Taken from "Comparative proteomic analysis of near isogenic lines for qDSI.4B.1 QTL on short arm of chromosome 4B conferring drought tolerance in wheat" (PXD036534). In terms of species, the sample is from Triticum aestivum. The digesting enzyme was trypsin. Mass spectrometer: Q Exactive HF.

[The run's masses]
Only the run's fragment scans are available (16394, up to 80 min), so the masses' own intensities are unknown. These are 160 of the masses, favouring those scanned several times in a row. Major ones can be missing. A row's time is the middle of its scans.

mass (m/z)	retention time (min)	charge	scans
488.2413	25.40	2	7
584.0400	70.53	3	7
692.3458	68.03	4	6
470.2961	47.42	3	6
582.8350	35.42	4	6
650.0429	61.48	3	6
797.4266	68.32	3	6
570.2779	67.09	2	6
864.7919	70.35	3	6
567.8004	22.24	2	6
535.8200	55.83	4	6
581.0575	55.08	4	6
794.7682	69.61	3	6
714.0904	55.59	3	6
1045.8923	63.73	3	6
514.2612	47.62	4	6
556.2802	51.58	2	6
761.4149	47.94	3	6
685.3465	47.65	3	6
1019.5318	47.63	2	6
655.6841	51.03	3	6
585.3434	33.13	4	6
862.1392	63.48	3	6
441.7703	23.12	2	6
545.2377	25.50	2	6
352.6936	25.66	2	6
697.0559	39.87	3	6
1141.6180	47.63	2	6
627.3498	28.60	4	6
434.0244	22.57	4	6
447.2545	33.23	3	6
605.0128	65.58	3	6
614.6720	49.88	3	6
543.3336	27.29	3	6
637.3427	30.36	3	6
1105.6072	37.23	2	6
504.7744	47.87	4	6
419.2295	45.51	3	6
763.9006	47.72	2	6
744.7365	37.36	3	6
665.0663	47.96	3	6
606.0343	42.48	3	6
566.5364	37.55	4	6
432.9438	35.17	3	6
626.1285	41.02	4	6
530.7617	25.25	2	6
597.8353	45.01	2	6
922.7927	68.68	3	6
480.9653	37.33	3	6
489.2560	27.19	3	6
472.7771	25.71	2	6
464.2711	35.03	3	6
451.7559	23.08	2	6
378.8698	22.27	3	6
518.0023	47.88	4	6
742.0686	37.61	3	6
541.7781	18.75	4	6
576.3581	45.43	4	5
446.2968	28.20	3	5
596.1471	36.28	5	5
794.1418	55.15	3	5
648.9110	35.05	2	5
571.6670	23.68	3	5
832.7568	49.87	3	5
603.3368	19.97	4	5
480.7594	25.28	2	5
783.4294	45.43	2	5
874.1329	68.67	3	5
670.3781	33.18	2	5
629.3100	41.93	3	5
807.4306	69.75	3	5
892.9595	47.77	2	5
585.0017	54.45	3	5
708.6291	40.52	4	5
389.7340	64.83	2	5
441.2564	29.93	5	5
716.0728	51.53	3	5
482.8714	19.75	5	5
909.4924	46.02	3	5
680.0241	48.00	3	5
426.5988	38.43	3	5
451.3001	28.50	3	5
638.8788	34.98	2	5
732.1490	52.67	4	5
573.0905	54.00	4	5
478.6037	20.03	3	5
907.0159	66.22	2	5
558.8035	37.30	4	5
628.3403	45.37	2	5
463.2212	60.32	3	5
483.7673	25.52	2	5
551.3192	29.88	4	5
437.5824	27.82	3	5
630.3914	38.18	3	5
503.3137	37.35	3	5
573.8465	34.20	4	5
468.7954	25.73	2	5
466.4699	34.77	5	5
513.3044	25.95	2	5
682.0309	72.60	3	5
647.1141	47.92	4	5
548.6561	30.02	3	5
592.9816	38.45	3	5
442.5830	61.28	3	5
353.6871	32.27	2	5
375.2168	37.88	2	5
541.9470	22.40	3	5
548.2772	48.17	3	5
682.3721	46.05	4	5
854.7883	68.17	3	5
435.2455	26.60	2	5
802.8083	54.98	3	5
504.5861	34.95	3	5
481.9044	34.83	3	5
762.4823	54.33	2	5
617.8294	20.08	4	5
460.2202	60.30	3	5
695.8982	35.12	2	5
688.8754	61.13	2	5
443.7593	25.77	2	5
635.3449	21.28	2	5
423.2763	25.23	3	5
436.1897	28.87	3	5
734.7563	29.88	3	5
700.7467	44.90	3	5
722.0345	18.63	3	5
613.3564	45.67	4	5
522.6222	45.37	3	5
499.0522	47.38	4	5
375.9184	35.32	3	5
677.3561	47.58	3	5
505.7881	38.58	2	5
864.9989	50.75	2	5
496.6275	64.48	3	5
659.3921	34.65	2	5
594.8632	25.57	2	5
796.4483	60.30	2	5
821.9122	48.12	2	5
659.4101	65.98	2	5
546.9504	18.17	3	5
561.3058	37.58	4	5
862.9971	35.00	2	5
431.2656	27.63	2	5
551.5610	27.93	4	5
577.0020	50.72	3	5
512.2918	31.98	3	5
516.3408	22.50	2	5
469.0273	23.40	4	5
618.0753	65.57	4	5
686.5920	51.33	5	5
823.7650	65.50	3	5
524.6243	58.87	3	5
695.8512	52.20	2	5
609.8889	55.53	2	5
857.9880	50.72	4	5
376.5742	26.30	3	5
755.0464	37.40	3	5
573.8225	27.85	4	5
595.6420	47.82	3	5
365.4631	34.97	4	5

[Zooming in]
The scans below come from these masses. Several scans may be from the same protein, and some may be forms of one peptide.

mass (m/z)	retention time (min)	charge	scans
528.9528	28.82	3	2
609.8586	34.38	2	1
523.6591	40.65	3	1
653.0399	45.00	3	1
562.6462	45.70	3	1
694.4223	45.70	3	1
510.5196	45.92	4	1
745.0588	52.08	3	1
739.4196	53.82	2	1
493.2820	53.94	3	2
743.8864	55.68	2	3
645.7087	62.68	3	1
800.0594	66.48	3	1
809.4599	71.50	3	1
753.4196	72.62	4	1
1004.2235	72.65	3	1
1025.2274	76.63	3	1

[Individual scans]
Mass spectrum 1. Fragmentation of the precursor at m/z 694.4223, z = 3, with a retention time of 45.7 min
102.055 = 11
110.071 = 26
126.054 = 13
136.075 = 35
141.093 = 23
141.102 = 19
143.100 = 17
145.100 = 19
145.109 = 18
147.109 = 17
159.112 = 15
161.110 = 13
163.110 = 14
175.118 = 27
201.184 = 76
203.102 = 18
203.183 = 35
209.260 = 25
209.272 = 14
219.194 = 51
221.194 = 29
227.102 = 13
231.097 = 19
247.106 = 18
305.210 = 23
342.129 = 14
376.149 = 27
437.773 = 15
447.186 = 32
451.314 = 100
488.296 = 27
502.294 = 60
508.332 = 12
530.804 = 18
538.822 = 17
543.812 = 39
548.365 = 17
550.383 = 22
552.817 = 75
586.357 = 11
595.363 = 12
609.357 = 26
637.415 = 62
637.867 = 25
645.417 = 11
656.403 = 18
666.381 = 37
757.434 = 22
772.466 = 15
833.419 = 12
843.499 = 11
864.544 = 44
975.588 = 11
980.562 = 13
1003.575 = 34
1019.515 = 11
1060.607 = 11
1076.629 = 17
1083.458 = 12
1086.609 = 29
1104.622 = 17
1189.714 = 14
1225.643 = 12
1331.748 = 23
Ion assignments: y_1 +K(itraq8) (451.31); y_2 +V (550.38); y_3 +S (637.42); y_6 +GGL (864.54); b_6 2+ (437.77); b_7 +E (1003.58); b_7 2+ (502.29); b_8 +T (1104.62); b_8 2+ (552.82); b_9 2+ +L (609.36); b_10 2+ +G (637.87); b_11 +G (1331.75); b_11 2+ (666.38); y_9-H2O (1189.71); y_9-H2O 2+ (595.36); b_8-H2O (1086.61); b_8-H2O 2+ (543.81); b_13-H2O 2+ (757.43); a_7 (975.59); a_8 (1076.63); ET-CO internal (203.10); ET internal (231.10); imm(E) (102.06); whole tag (305.21)
Assignment: (itraq8)-RVLSGGETLGGLSVK(itraq8), almost certain, 99%

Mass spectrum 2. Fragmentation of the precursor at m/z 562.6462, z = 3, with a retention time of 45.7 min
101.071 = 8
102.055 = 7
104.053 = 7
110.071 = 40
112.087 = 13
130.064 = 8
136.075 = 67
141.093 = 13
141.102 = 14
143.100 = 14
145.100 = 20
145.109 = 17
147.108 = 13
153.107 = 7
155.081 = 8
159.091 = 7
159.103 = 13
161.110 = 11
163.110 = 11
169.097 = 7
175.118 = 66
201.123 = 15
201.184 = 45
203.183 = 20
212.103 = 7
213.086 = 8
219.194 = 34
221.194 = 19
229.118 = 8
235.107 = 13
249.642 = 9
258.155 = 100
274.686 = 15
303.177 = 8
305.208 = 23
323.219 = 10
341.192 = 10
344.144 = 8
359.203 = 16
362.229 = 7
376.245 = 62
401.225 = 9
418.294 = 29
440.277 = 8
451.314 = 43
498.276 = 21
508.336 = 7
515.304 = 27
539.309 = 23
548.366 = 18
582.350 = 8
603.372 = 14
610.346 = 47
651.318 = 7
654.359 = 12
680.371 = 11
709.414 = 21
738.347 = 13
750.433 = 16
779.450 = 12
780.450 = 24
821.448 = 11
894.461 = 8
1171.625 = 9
Ion assignments: y_1 +R (175.12); y_4 +PSR (515.30); y_4 2+ (258.16); b_1 +(itraq8)-A (376.25); b_2 +Y (539.31); b_3 +A (610.35); b_4 +V (709.41); b_5 +A (780.45); b_8 +YLD (1171.63); y_3-NH3 (401.23); y_4-NH3 (498.28); y_4-NH3 2+ (249.64); a_3 (582.35); LD-CO internal (201.12); DP internal (213.09); LD internal (229.12); YA internal (235.11); PSR internal (341.19); imm(R-NH3) (112.09); imm(Y) (136.08)
Assignment: (itraq8)-AYAVAYLDPSRR, almost certain, 99%

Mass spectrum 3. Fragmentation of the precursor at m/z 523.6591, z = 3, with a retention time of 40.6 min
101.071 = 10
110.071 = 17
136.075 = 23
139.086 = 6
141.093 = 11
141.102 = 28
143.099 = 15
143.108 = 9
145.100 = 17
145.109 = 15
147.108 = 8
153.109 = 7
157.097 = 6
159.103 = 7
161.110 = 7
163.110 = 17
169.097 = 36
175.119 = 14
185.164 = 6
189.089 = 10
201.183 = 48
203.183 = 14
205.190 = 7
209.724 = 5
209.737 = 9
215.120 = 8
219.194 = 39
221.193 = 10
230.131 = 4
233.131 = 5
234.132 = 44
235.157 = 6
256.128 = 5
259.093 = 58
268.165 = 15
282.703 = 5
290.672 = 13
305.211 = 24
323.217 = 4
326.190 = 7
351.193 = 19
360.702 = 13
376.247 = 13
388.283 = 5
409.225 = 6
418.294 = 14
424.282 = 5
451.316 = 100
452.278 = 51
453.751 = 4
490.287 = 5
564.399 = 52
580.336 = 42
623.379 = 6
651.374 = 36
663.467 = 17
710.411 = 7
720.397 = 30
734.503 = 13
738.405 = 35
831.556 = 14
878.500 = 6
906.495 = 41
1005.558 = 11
Ion assignments: y_1 +K(itraq8) (451.32); y_2 +I (564.40); y_2 2+ (282.70); y_3 +V (663.47); y_4 +A (734.50); y_5 +P (831.56); b_1 +(itraq8)-F (452.28); b_2 +Q (580.34); b_3 +A (651.37); b_4 +S (738.41); b_6 +PA (906.50); b_7 +V (1005.56); b_4-H2O (720.40); a_1 (424.28); a_3 (623.38); a_4 (710.41); a_6 (878.50); PA-CO internal (141.10); PA internal (169.10); ASP internal (256.13); PAV internal (268.17); imm(Q) (101.07); whole tag (305.21)
Assignment: (itraq8)-FQASPAVIK(itraq8), almost certain, 99%

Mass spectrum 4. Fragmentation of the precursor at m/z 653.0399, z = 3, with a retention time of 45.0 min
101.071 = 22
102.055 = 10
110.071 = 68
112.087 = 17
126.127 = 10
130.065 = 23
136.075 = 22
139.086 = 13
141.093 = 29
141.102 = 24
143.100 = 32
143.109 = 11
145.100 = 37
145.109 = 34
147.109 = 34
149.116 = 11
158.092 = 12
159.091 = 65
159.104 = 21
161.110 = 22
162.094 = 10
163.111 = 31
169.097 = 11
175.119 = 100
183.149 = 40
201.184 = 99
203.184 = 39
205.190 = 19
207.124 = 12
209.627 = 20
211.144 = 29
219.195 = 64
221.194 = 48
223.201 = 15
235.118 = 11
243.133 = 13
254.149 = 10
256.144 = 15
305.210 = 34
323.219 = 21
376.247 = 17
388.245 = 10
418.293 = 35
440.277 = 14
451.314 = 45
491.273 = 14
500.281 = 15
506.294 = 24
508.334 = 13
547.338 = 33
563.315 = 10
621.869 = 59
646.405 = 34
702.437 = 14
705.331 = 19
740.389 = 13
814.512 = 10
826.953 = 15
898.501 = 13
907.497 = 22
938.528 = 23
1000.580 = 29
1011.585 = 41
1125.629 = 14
Ion assignments: y_1 +R (175.12); y_6 (1011.59); y_6 2+ (506.29); y_7 +N (1125.63); y_7 2+ (563.32); b_1 +(itraq8)-I (418.29); b_2 +E (547.34); b_3 +V (646.41); y_1-NH3 (158.09); imm(E) (102.06); imm(R-NH3) (112.09); imm(Y) (136.08); imm(W) (159.09); whole tag (305.21)
Assignment: (itraq8)-IEVWNPSGK(itraq8)YR, almost certain, 99%

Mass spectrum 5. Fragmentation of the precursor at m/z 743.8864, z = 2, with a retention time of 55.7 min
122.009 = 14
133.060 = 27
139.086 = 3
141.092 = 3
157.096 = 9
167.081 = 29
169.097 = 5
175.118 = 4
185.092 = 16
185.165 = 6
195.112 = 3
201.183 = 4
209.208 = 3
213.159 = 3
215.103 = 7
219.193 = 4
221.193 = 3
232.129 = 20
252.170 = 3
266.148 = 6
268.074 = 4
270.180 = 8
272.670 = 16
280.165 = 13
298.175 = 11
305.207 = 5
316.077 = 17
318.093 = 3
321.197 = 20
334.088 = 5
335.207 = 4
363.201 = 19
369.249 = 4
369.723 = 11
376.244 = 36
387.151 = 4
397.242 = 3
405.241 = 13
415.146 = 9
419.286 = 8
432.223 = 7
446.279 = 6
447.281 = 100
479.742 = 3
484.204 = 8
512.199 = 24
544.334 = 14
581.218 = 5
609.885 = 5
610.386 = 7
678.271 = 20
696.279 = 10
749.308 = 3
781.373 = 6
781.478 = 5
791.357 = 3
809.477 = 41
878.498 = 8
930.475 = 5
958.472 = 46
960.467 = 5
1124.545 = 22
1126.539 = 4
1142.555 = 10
Ion assignments: y_1 +N (133.06); y_2 +V (232.13); b_1 +(itraq8)-A (376.24); b_2 +A (447.28); b_3 +P (544.33); b_6 +PPA (809.48); b_7 +C(mmts) (958.47); b_9 +PS (1142.56); y_2-NH3 (215.10); b_9-H2O (1124.55); a_2 (419.29); a_6 (781.48); a_7 (930.48); PS-CO internal (157.10); PS-H2O internal (167.08); AP internal (169.10); PS internal (185.09); IV-CO internal (185.17); PP internal (195.11); IV internal (213.16); APP internal (266.15); PSI-H2O internal (280.17); PSI internal (298.18); C(mmts)PS-H2O internal (316.08); PAC(mmts) internal (318.09); C(mmts)PS internal (334.09); APPP internal (363.20); PSIV internal (397.24); PPAC(mmts) internal (415.15); PPPAC(mmts) internal (512.20)
Assignment: (itraq8)-AAPPPAC(mmts)PSIVN, almost certain, 99%

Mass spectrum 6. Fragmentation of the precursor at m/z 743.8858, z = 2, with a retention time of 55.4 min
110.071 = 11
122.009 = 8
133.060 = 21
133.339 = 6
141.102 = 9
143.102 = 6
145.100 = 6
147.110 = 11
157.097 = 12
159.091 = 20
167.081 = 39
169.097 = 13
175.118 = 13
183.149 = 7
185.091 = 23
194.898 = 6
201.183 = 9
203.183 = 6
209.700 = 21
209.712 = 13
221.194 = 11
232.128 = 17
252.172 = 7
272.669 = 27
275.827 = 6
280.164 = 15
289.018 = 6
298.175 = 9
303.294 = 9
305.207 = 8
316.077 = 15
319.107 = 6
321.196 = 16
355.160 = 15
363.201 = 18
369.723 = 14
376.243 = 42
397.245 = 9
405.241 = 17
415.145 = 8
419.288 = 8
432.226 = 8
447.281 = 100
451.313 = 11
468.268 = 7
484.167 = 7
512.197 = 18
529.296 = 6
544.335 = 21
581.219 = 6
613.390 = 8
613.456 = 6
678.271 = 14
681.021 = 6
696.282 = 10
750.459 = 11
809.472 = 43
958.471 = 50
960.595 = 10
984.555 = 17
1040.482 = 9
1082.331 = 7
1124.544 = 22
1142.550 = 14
Same precursor as scan 5 and at about the same time. Recurring here: that scan's b_1, b_2, b_3, b_6, b_7, b_9, y_1 and y_2.
Ion assignments: y_1 +N (133.06); y_2 +V (232.13); y_5 +PSI (529.30); y_10 (1040.48); b_1 +(itraq8)-A (376.24); b_2 +A (447.28); b_3 +P (544.34); b_6 +PPA (809.47); b_7 +C(mmts) (958.47); b_9 +PS (1142.55); b_9-H2O (1124.54); a_2 (419.29); PSI-H2O internal (280.16); PSI internal (298.18); APPP internal (363.20); PPAC(mmts) internal (415.15); PPPAC(mmts) internal (512.20)
Assignment: (itraq8)-AAPPPAC(mmts)PSIVN, almost certain, 99%

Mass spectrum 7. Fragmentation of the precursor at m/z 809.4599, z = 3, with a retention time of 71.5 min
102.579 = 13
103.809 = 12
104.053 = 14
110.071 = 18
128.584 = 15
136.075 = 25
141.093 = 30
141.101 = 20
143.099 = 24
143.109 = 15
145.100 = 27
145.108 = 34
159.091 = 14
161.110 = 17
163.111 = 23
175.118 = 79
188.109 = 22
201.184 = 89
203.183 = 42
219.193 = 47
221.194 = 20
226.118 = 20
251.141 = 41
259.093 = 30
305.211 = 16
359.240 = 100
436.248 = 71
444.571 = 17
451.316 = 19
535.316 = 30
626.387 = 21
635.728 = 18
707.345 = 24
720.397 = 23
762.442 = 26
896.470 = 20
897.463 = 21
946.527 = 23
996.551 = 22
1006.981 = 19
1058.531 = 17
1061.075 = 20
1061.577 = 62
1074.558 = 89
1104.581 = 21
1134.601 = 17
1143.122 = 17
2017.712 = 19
Ion assignments: y_1 +R (175.12); y_3 +AL (359.24); y_6 +VFD (720.40); y_9 +PQE (1074.56); y_15 2+ (946.53); b_1 +(itraq8)-M (436.25); b_2 +V (535.32); b_5 +GGL (762.44); b_7 2+ +GK(itraq8) (626.39); b_15-H2O 2+ (1061.08); b_15-NH3 2+ (1061.58); imm(M) (104.05); whole tag (305.21)
Assignment: (itraq8)-MVGGLGK(itraq8)TPQEVFDALR, highly likely, 90%

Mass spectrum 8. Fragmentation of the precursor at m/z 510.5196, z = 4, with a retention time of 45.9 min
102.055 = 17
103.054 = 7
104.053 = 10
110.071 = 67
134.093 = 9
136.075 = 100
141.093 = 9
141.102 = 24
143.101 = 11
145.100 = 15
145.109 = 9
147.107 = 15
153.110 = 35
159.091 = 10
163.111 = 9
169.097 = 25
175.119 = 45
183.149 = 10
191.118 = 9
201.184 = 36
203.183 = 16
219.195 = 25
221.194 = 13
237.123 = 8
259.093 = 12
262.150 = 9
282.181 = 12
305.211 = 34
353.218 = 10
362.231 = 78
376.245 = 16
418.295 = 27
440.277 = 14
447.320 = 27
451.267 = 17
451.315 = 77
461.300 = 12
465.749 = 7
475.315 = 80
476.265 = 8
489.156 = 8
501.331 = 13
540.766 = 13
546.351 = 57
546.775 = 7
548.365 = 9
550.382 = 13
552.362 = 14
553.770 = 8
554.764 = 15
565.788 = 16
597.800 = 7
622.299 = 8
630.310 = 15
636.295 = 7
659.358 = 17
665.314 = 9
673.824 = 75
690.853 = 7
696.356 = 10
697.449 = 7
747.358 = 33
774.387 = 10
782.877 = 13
Ion assignments: y_1 +R (175.12); y_3 +YL (451.27); y_5 +AH (659.36); y_6 +D (774.39); y_7 2+ +R (465.75); y_9 2+ +AE (565.79); y_10 2+ +E (630.31); y_11 2+ +S (673.82); y_12 2+ +F (747.36); y_13 2+ +A (782.88); b_1 +(itraq8)-G (362.23); b_2 +L (475.32); b_3 +A (546.35); b_10 2+ (690.85); y_11-NH3 2+ (665.31); a_2 (447.32); imm(E) (102.06); imm(H) (110.07); imm(Y) (136.08); whole tag (305.21)
Assignment: (itraq8)-GLAFSEAERDAHYLR, almost certain, 99%

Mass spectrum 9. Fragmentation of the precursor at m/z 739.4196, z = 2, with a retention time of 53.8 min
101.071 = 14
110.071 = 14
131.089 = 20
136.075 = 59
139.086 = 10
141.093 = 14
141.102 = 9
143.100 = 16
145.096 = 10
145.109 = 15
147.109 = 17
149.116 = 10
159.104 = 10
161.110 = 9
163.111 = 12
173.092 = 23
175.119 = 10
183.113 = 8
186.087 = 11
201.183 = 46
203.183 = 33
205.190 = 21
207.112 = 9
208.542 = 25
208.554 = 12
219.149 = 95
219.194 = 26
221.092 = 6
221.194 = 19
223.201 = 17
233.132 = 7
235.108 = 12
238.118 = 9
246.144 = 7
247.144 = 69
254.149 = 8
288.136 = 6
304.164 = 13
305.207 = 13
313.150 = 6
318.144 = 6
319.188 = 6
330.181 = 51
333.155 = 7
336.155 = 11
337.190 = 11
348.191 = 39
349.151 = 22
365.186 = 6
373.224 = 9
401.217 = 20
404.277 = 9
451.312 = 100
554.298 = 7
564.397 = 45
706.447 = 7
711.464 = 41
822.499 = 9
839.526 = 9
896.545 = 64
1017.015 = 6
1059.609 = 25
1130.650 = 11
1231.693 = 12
Ion assignments: y_1 +K(itraq8) (451.31); y_2 +L (564.40); y_3 +F (711.46); y_4 +Q (839.53); y_5 +G (896.55); y_6 +Y (1059.61); y_7 +A (1130.65); y_8 +T (1231.69); b_2 +FV (247.14); b_3 +T (348.19); y_4-NH3 (822.50); b_3-H2O (330.18); b_4-H2O (401.22); a_2 (219.15); TA-CO internal (145.10); TA internal (173.09); GQ internal (186.09); AY-CO internal (207.11); YG internal (221.09); AY internal (235.11); TAY-H2O internal (318.14); GQF internal (333.16); TAY internal (336.16); YGQ internal (349.15); imm(Q) (101.07); imm(Y) (136.08)
Assignment: FVTAYGQFLK(itraq8), almost certain, 99%

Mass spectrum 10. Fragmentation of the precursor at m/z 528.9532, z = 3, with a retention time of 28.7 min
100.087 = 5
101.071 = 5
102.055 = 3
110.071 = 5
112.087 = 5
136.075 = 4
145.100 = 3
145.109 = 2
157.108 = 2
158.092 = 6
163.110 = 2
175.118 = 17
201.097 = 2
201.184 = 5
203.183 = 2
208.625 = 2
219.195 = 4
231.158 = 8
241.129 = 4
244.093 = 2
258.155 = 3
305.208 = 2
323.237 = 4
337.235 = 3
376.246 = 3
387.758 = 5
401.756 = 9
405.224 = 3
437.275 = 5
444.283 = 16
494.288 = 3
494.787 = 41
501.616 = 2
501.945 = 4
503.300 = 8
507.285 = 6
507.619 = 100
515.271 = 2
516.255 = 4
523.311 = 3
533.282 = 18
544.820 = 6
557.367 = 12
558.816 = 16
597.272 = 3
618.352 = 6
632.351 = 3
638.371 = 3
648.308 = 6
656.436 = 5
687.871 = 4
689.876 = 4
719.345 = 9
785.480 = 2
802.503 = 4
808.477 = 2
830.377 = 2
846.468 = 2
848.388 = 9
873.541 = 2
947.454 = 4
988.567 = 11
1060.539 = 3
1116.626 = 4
Ion assignments: y_1 +R (175.12); b_1 2+ +(itraq8)-R (231.16); b_3 2+ +IV (337.24); b_4 +E (802.50); b_4 2+ (401.76); b_5 +A (873.54); b_5 2+ (437.28); b_6 +D (988.57); b_6 2+ (494.79); b_7 +Q (1116.63); b_7 2+ (558.82); b_8 2+ +F (632.35); y_1-H2O (157.11); y_1-NH3 (158.09); y_2-CH4SO (258.16); y_3-CH4SO (405.22); y_4-CH4SO (533.28); y_5-CH4SO (648.31); y_6-CH4SO (719.35); y_7-CH4SO (848.39); y_8-CH4SO (947.45); y_9-CH4SO (1060.54); b_2-NH3 (557.37); b_3-NH3 (656.44); b_4-NH3 (785.48); parent-CH4SO 3+ (507.62); imm(Q) (101.07); imm(E) (102.06); imm(R-NH3) (112.09); whole tag (305.21)
Assignment: (itraq8)-RIVEADQFM(ox)R, almost certain, 99%

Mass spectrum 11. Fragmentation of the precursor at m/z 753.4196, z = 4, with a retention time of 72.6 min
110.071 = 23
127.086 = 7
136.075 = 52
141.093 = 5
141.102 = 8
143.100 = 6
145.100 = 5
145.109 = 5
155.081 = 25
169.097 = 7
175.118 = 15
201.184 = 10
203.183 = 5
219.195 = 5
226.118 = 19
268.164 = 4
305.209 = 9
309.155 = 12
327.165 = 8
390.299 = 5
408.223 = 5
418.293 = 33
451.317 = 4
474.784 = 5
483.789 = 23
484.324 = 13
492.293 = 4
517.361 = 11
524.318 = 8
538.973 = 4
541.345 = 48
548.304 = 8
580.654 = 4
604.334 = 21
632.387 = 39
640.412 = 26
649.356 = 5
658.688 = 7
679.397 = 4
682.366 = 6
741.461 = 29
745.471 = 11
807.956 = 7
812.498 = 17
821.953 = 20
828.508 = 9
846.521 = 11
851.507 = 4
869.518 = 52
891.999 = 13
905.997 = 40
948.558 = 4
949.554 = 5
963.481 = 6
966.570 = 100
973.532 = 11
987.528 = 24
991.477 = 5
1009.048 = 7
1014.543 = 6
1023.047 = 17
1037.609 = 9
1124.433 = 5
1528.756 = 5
Ion assignments: y_1 +R (175.12); y_4 +PIV (484.32); y_5 +G (541.35); y_6 +V (640.41); y_7 +T (741.46); y_8 +A (812.50); y_9 +G (869.52); y_10 +P (966.57); y_10 2+ (483.79); y_11 +A (1037.61); y_20 2+ (1014.54); b_1 +(itraq8)-I (418.29); b_2 +V (517.36); b_3 +D (632.39); b_4 +I (745.47); b_5 +T (846.52); b_6 2+ +H (492.29); b_9 2+ +AFR (679.40); b_12 2+ +PGM (821.95); b_12 3+ (548.30); b_13 3+ +P (580.65); b_14 2+ +A (906.00); b_14 3+ (604.33); b_15 2+ +Y (987.53); b_15 3+ (658.69); b_16 2+ +A (1023.05); b_16 3+ (682.37); y_5-NH3 (524.32); y_9-H2O (851.51); y_10-H2O (948.56); y_10-H2O 2+ (474.78); b_5-H2O (828.51); a_1 (390.30); PG-CO internal (127.09); PA-CO internal (141.10); PG internal (155.08); PA internal (169.10); APG internal (226.12); GPI internal (268.16); PGAT internal (327.17); imm(H) (110.07); imm(Y) (136.08); whole tag (305.21); y_10-H2O isotope (949.55)
Assignment: (itraq8)-IVDITHAFRPGMPAYAPGATVGPIVR, almost certain, 99%

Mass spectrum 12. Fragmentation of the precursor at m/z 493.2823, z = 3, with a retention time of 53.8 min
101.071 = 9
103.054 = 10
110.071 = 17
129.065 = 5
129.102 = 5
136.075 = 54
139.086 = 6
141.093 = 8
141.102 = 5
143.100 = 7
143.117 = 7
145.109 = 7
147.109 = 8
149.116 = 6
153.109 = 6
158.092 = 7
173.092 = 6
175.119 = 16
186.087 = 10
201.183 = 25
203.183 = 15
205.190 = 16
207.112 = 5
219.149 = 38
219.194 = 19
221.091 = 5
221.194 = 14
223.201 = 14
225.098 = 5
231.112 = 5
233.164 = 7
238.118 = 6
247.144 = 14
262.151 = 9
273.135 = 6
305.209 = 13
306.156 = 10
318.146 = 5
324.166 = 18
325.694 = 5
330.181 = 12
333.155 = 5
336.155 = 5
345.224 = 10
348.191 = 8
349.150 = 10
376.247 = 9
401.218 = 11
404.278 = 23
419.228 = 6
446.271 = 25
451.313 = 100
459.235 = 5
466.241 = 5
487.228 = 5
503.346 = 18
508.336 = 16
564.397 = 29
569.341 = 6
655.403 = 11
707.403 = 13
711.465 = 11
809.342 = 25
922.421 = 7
The same neutral mass as scan 9, in a different charge state and at about the same time. Shared peaks include scan 9's b_2, b_3, y_1, y_2 and y_3.
Ion assignments: y_1 +K(itraq8) (451.31); y_2 +L (564.40); y_3 +F (711.47); b_2 +FV (247.14); b_3 +T (348.19); b_4 +A (419.23); b_3-H2O (330.18); b_4-H2O (401.22); a_2 (219.15); TAY-H2O internal (318.15); GQF internal (333.16); TAY internal (336.16); YGQ internal (349.15); imm(Q) (101.07); imm(Y) (136.08); whole tag (305.21)
Assignment: FVTAYGQFLK(itraq8), almost certain, 99%

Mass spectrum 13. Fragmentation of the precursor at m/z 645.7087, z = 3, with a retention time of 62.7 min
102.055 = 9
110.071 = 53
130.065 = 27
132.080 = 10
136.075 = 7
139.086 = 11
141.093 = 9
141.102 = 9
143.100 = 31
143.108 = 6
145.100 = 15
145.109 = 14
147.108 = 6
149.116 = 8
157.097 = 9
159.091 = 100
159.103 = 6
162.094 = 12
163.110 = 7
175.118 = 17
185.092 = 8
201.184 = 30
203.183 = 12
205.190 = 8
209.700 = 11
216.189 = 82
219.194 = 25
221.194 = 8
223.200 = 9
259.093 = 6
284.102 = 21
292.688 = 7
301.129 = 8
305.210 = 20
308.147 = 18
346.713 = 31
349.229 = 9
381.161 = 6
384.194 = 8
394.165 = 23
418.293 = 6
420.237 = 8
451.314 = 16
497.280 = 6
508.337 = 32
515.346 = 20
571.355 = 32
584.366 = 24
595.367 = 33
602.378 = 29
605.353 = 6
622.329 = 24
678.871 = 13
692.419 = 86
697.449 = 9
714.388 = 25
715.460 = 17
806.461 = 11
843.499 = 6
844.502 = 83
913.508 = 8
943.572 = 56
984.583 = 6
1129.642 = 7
Ion assignments: y_1 +K(itraq8) (451.31); y_2 +G (508.34); y_3 +S (595.37); y_4 +P (692.42); y_4 2+ (346.71); y_5 +N (806.46); b_2 +(itraq8)-PI (515.35); b_3 +S (602.38); b_4 +I (715.46); b_5 +E (844.50); b_6 +V (943.57); b_7 +W (1129.64); b_3-H2O (584.37); b_4-H2O (697.45); PS-CO internal (157.10); PS internal (185.09); WN internal (301.13); imm(E) (102.06); imm(W) (159.09); whole tag (305.21)
Assignment: (itraq8)-PISIEVWNPSGK(itraq8), almost certain, 99%

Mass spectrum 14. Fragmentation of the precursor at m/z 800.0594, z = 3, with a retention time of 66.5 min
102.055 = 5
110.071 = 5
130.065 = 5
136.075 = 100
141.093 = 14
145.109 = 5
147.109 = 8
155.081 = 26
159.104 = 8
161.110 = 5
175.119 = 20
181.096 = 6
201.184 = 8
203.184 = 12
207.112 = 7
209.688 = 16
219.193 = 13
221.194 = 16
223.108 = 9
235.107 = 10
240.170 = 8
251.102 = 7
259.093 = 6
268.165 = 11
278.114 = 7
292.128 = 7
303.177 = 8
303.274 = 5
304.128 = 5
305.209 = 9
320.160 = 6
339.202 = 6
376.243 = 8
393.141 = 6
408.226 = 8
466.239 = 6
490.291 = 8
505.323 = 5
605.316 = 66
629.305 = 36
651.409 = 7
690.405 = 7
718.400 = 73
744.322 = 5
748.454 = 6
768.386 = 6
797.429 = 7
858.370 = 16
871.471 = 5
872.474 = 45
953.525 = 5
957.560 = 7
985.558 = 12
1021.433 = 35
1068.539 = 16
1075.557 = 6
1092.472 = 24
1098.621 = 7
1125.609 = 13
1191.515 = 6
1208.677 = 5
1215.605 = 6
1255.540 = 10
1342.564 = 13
Ion assignments: y_1 +R (175.12); y_2 +Q (303.18); y_3 +Y (466.24); y_4 +Y (629.31); y_5 +D (744.32); y_6 +N (858.37); y_7 +Y (1021.43); y_8 +A (1092.47); y_9 +Y (1255.54); y_10 +S (1342.56); b_2 +(itraq8)-AN (490.29); b_3 +D (605.32); b_4 +L (718.40); b_6 +PG (872.47); b_7 +L (985.56); b_9-H2O (1125.61); a_4 (690.41); a_7 (957.56); PG internal (155.08); YA-CO internal (207.11); SY-CO internal (223.11); YA internal (235.11); SY internal (251.10); LPG internal (268.17); YN internal (278.11); YQ internal (292.13); PGLA internal (339.20); YND internal (393.14); imm(Y) (136.08); whole tag (305.21)
Assignment: (itraq8)-ANDLPGLASYAYNDYYQR, almost certain, 99%

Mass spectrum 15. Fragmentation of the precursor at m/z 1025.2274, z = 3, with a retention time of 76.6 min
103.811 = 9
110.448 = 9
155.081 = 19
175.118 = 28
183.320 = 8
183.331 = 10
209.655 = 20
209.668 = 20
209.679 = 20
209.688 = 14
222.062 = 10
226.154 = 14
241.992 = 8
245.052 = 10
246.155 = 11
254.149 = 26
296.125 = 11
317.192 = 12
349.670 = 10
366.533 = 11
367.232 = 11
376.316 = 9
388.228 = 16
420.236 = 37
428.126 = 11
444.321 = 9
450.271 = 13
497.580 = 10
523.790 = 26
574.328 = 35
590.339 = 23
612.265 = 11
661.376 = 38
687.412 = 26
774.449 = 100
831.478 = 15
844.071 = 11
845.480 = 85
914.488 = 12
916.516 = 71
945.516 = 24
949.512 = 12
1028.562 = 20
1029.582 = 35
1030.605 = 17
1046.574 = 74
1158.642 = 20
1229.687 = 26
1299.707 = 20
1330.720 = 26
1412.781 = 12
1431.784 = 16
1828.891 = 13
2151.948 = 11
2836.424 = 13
Ion assignments: y_1 +R (175.12); y_2 +A (246.16); y_3 +A (317.19); y_4 +A (388.23); y_6 +SV (574.33); y_7 +L (687.41); y_8 +S (774.45); y_9 +A (845.48); y_10 +A (916.52); y_11 +L (1029.58); y_12 +E (1158.64); y_13 +A (1229.69); y_14 +T (1330.72); y_15 +T (1431.78); b_1 +(itraq8)-N(deam) (420.24); b_3 +GI (590.34); b_4 +A (661.38); b_6 +IG (831.48); b_7 +N (945.52); b_8 +T (1046.57); b_11 +PGV (1299.71); b_12 +L (1412.78); b_8-H2O (1028.56); PG internal (155.08); PGV internal (254.15); PGVL internal (367.23)
Assignment: (itraq8)-N(deam)GIAIGNTPGVLTETTAELAASLSVAAAR, almost certain, 99%

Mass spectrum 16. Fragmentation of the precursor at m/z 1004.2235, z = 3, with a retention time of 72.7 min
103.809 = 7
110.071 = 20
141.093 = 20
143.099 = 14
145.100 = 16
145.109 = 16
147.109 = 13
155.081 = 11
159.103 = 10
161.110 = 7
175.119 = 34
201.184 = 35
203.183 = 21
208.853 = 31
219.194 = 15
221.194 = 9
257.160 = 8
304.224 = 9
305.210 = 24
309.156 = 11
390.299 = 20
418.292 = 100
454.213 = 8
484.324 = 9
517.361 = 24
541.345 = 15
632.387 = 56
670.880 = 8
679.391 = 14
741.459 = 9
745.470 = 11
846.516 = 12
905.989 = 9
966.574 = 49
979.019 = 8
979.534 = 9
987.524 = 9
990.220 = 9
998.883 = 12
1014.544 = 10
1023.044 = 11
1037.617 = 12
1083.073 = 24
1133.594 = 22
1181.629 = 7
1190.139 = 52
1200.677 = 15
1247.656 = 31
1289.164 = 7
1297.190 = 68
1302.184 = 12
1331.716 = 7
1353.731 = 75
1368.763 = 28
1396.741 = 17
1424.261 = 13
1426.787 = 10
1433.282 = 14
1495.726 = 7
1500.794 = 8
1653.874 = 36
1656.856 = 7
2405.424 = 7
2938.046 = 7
The same neutral mass as scan 11, at another charge and at about the same time. Recurring here: that scan's b_16 2+, y_1, y_4, y_5, y_7, y_10, y_11 and y_20 2+.
Ion assignments: y_1 +R (175.12); y_4 +PIV (484.32); y_5 +G (541.35); y_7 +TV (741.46); y_10 +PGA (966.57); y_11 +A (1037.62); y_12 +Y (1200.68); y_14 +PA (1368.76); y_17 +PGM (1653.87); y_19 2+ +FR (979.02); y_20 2+ +A (1014.54); y_21 2+ +H (1083.07); y_22 2+ +T (1133.59); y_23 2+ +I (1190.14); y_24 2+ +D (1247.66); y_25 2+ +V (1297.19); b_1 +(itraq8)-I (418.29); b_2 +V (517.36); b_3 +D (632.39); b_4 +I (745.47); b_5 +T (846.52); b_9 2+ (679.39); b_14 2+ (905.99); b_15 2+ +Y (987.52); b_16 2+ +A (1023.04); y_2-NH3 (257.16); y_23-NH3 2+ (1181.63); b_9-NH3 2+ (670.88); a_1 (390.30); PG internal (155.08); PGMPA internal (454.21); imm(H) (110.07); whole tag (305.21)
Assignment: (itraq8)-IVDITHAFRPGMPAYAPGATVGPIVR, almost certain, 99%

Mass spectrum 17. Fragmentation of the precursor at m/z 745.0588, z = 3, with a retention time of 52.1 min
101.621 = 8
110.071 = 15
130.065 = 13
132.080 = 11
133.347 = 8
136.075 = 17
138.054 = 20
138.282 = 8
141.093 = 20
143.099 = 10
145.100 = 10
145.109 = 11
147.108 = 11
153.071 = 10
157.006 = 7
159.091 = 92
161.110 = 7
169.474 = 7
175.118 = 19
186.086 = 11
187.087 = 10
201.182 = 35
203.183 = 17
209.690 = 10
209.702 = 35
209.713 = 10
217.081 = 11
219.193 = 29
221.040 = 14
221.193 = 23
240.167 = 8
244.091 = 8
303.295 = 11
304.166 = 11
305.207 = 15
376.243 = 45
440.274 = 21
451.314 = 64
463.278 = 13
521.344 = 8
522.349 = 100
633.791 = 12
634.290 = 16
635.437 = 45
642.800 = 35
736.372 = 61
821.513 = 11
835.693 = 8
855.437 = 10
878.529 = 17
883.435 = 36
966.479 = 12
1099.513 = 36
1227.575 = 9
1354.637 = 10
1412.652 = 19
Ion assignments: y_1 +K(itraq8) (451.31); y_2 +A (522.35); y_3 +L (635.44); y_4 +W (821.51); y_5 +G (878.53); b_1 +(itraq8)-A (376.24); b_2 +S (463.28); b_5 +SGE (736.37); b_6 +F (883.44); b_8 +TD (1099.51); b_9 +Q (1227.58); b_12 +GAG (1412.65); b_7-H2O (966.48); QG internal (186.09); TD internal (217.08); DQ internal (244.09); imm(W) (159.09)
Assignment: (itraq8)-ASSGEFTDQGAGWLAK(itraq8), almost certain, 99%

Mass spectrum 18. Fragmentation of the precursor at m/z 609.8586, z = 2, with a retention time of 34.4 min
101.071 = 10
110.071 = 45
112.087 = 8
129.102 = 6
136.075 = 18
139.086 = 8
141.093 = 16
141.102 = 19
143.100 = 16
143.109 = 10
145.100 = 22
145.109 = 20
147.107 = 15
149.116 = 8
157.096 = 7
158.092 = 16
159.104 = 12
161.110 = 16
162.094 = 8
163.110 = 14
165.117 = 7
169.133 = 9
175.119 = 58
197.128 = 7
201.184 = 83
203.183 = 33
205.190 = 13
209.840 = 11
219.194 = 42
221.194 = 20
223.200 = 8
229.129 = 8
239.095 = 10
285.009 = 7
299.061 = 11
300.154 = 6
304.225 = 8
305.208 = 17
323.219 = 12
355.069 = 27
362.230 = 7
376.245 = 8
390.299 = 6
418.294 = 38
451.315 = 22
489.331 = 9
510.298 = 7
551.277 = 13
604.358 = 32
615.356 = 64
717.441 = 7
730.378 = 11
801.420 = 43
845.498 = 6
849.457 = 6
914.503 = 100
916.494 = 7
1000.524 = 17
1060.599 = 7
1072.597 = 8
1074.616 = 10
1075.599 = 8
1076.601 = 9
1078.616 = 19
Ion assignments: y_1 +R (175.12); y_5 (615.36); y_6 +D (730.38); y_7 +A (801.42); b_1 +(itraq8)-L (418.29); b_2 +A (489.33); b_3 +D (604.36); b_4 +L (717.44); b_5 +Q (845.50); y_1-NH3 (158.09); y_2-NH3 (229.13); a_1 (390.30); ADL internal (300.15); imm(Q) (101.07); imm(R-NH3) (112.09)
Assignment: (itraq8)-LADLQQAR, almost certain, 99%

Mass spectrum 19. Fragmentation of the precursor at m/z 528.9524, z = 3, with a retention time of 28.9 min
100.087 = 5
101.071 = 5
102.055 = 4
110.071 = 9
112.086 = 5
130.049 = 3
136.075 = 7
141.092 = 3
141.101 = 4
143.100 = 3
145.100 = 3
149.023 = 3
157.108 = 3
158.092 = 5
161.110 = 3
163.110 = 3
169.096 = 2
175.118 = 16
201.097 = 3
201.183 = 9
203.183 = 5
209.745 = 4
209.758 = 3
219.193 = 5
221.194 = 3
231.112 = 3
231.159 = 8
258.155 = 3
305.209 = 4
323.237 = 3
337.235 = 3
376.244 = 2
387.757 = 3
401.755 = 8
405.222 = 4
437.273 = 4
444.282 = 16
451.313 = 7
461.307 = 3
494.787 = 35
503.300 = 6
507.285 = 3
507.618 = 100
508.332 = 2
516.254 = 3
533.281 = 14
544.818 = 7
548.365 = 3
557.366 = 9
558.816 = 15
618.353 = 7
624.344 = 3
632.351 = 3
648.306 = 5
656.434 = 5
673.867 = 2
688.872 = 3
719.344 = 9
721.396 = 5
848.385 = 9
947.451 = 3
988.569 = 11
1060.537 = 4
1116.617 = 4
The same precursor as scan 10 and at about the same time. Shared peaks include scan 10's b_4 2+, b_5 2+, b_6, b_6 2+, b_7, b_7 2+, b_8 2+ and y_1.
Ion assignments: y_1 +R (175.12); b_1 +(itraq8)-R (461.31); b_1 2+ (231.16); b_3 2+ +IV (337.24); b_4 2+ +E (401.76); b_5 2+ +A (437.27); b_6 +D (988.57); b_6 2+ (494.79); b_7 +Q (1116.62); b_7 2+ (558.82); b_8 2+ +F (632.35); y_1-H2O (157.11); y_1-NH3 (158.09); y_2-CH4SO (258.16); y_3-CH4SO (405.22); y_4-CH4SO (533.28); y_5-CH4SO (648.31); y_6-CH4SO (719.34); y_7-CH4SO (848.39); y_8-CH4SO (947.45); y_9-CH4SO (1060.54); b_2-NH3 (557.37); b_3-NH3 (656.43); parent-CH4SO 3+ (507.62); imm(Q) (101.07); imm(E) (102.06); imm(R-NH3) (112.09); whole tag (305.21)
Assignment: (itraq8)-RIVEADQFM(ox)R, almost certain, 99%

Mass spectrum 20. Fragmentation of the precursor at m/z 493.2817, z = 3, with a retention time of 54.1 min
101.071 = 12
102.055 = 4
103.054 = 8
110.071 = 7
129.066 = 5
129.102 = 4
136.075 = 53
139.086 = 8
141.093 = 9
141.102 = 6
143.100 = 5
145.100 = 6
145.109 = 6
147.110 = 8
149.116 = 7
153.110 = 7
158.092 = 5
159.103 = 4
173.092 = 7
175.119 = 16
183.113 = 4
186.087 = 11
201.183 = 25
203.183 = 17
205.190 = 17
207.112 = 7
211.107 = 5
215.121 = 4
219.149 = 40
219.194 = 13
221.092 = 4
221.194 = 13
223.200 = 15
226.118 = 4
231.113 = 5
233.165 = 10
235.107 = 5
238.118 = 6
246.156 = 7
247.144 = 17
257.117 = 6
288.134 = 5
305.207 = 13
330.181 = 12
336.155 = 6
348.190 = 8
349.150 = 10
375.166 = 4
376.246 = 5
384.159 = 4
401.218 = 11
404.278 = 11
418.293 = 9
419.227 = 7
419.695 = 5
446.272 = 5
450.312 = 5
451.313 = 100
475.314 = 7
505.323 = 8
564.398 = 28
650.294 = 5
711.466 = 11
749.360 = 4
The same neutral mass as scan 9, at another charge and at about the same time. Recurring here: scan 9's b_2, b_3, y_1, y_2 and y_3.
Ion assignments: y_1 +K(itraq8) (451.31); y_2 +L (564.40); y_3 +F (711.47); b_2 +FV (247.14); b_3 +T (348.19); b_4 +A (419.23); b_3-H2O (330.18); b_4-H2O (401.22); b_7-H2O (749.36); a_2 (219.15); GQ-CO internal (158.09); TA internal (173.09); GQ internal (186.09); AY-CO internal (207.11); YG internal (221.09); AY internal (235.11); TAY internal (336.16); YGQ internal (349.15); imm(Q) (101.07); imm(Y) (136.08)
Assignment: FVTAYGQFLK(itraq8), almost certain, 99%

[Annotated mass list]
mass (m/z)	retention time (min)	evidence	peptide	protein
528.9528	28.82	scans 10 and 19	(itraq8)-RIVEADQFM(ox)R	glycerate dehydrogenase (A0A341WSR4)
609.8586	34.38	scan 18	(itraq8)-LADLQQAR	phosphoenolpyruvate carboxylase (A0A9R1FWS3)
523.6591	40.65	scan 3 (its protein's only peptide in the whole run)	(itraq8)-FQASPAVIK(itraq8)	Translocon-associated protein subunit beta (A0A3B6FHR7) (rests on one peptide)
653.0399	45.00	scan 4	(itraq8)-IEVWNPSGK(itraq8)YR	glycerate dehydrogenase (A0A341WSR4)
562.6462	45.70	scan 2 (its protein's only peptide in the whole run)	(itraq8)-AYAVAYLDPSRR	C2 domain-containing protein (A0A9R1G1W5) (rests on one peptide)
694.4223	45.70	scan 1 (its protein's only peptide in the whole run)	(itraq8)-RVLSGGETLGGLSVK(itraq8)	beta-ketoacyl-[acyl-carrier-protein] synthase III (A0A9R1E755) (rests on one peptide)
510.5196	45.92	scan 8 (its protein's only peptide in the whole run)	(itraq8)-GLAFSEAERDAHYLR	Malic enzyme (A0A9R1DM05) (rests on one peptide)
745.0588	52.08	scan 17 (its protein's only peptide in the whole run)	(itraq8)-ASSGEFTDQGAGWLAK(itraq8)	Cytochrome P450 (A0A3B6QL56) (rests on one peptide)
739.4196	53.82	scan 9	FVTAYGQFLK(itraq8)	glycerate dehydrogenase (A0A341WSR4)
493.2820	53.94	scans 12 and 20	FVTAYGQFLK(itraq8)	glycerate dehydrogenase (A0A341WSR4)
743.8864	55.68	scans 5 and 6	(itraq8)-AAPPPAC(mmts)PSIVN	glycerate dehydrogenase (A0A341WSR4)
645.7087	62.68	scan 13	(itraq8)-PISIEVWNPSGK(itraq8)	glycerate dehydrogenase (A0A341WSR4)
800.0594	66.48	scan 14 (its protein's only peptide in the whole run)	(itraq8)-ANDLPGLASYAYNDYYQR	X8 domain-containing protein (W5C5B6) (rests on one peptide)
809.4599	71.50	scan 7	(itraq8)-MVGGLGK(itraq8)TPQEVFDALR	phosphoenolpyruvate carboxylase (A0A9R1FWS3)
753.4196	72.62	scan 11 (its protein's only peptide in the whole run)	(itraq8)-IVDITHAFRPGMPAYAPGATVGPIVR	Cyclase (A0A3B6PM16) (rests on one peptide)
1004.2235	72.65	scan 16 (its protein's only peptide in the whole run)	(itraq8)-IVDITHAFRPGMPAYAPGATVGPIVR	Cyclase (A0A3B6PM16) (rests on one peptide)
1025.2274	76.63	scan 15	(itraq8)-N(deam)GIAIGNTPGVLTETTAELAASLSVAAAR	glycerate dehydrogenase (A0A341WSR4)

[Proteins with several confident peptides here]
- Scans 4, 5, 6, 9, 10, 12, 13, 15, 19 and 20: 6 peptides of glycerate dehydrogenase (LOC123135337, A0A341WSR4). These scans cover residues 4-17, 108-146, 206-215 and 364-375 of its 386 residues.
- Scans 7 and 18: 2 peptides of phosphoenolpyruvate carboxylase (CFC21_046627, A0A9R1FWS3). These scans cover residues 185-201 and 603-610 of its 1003 residues.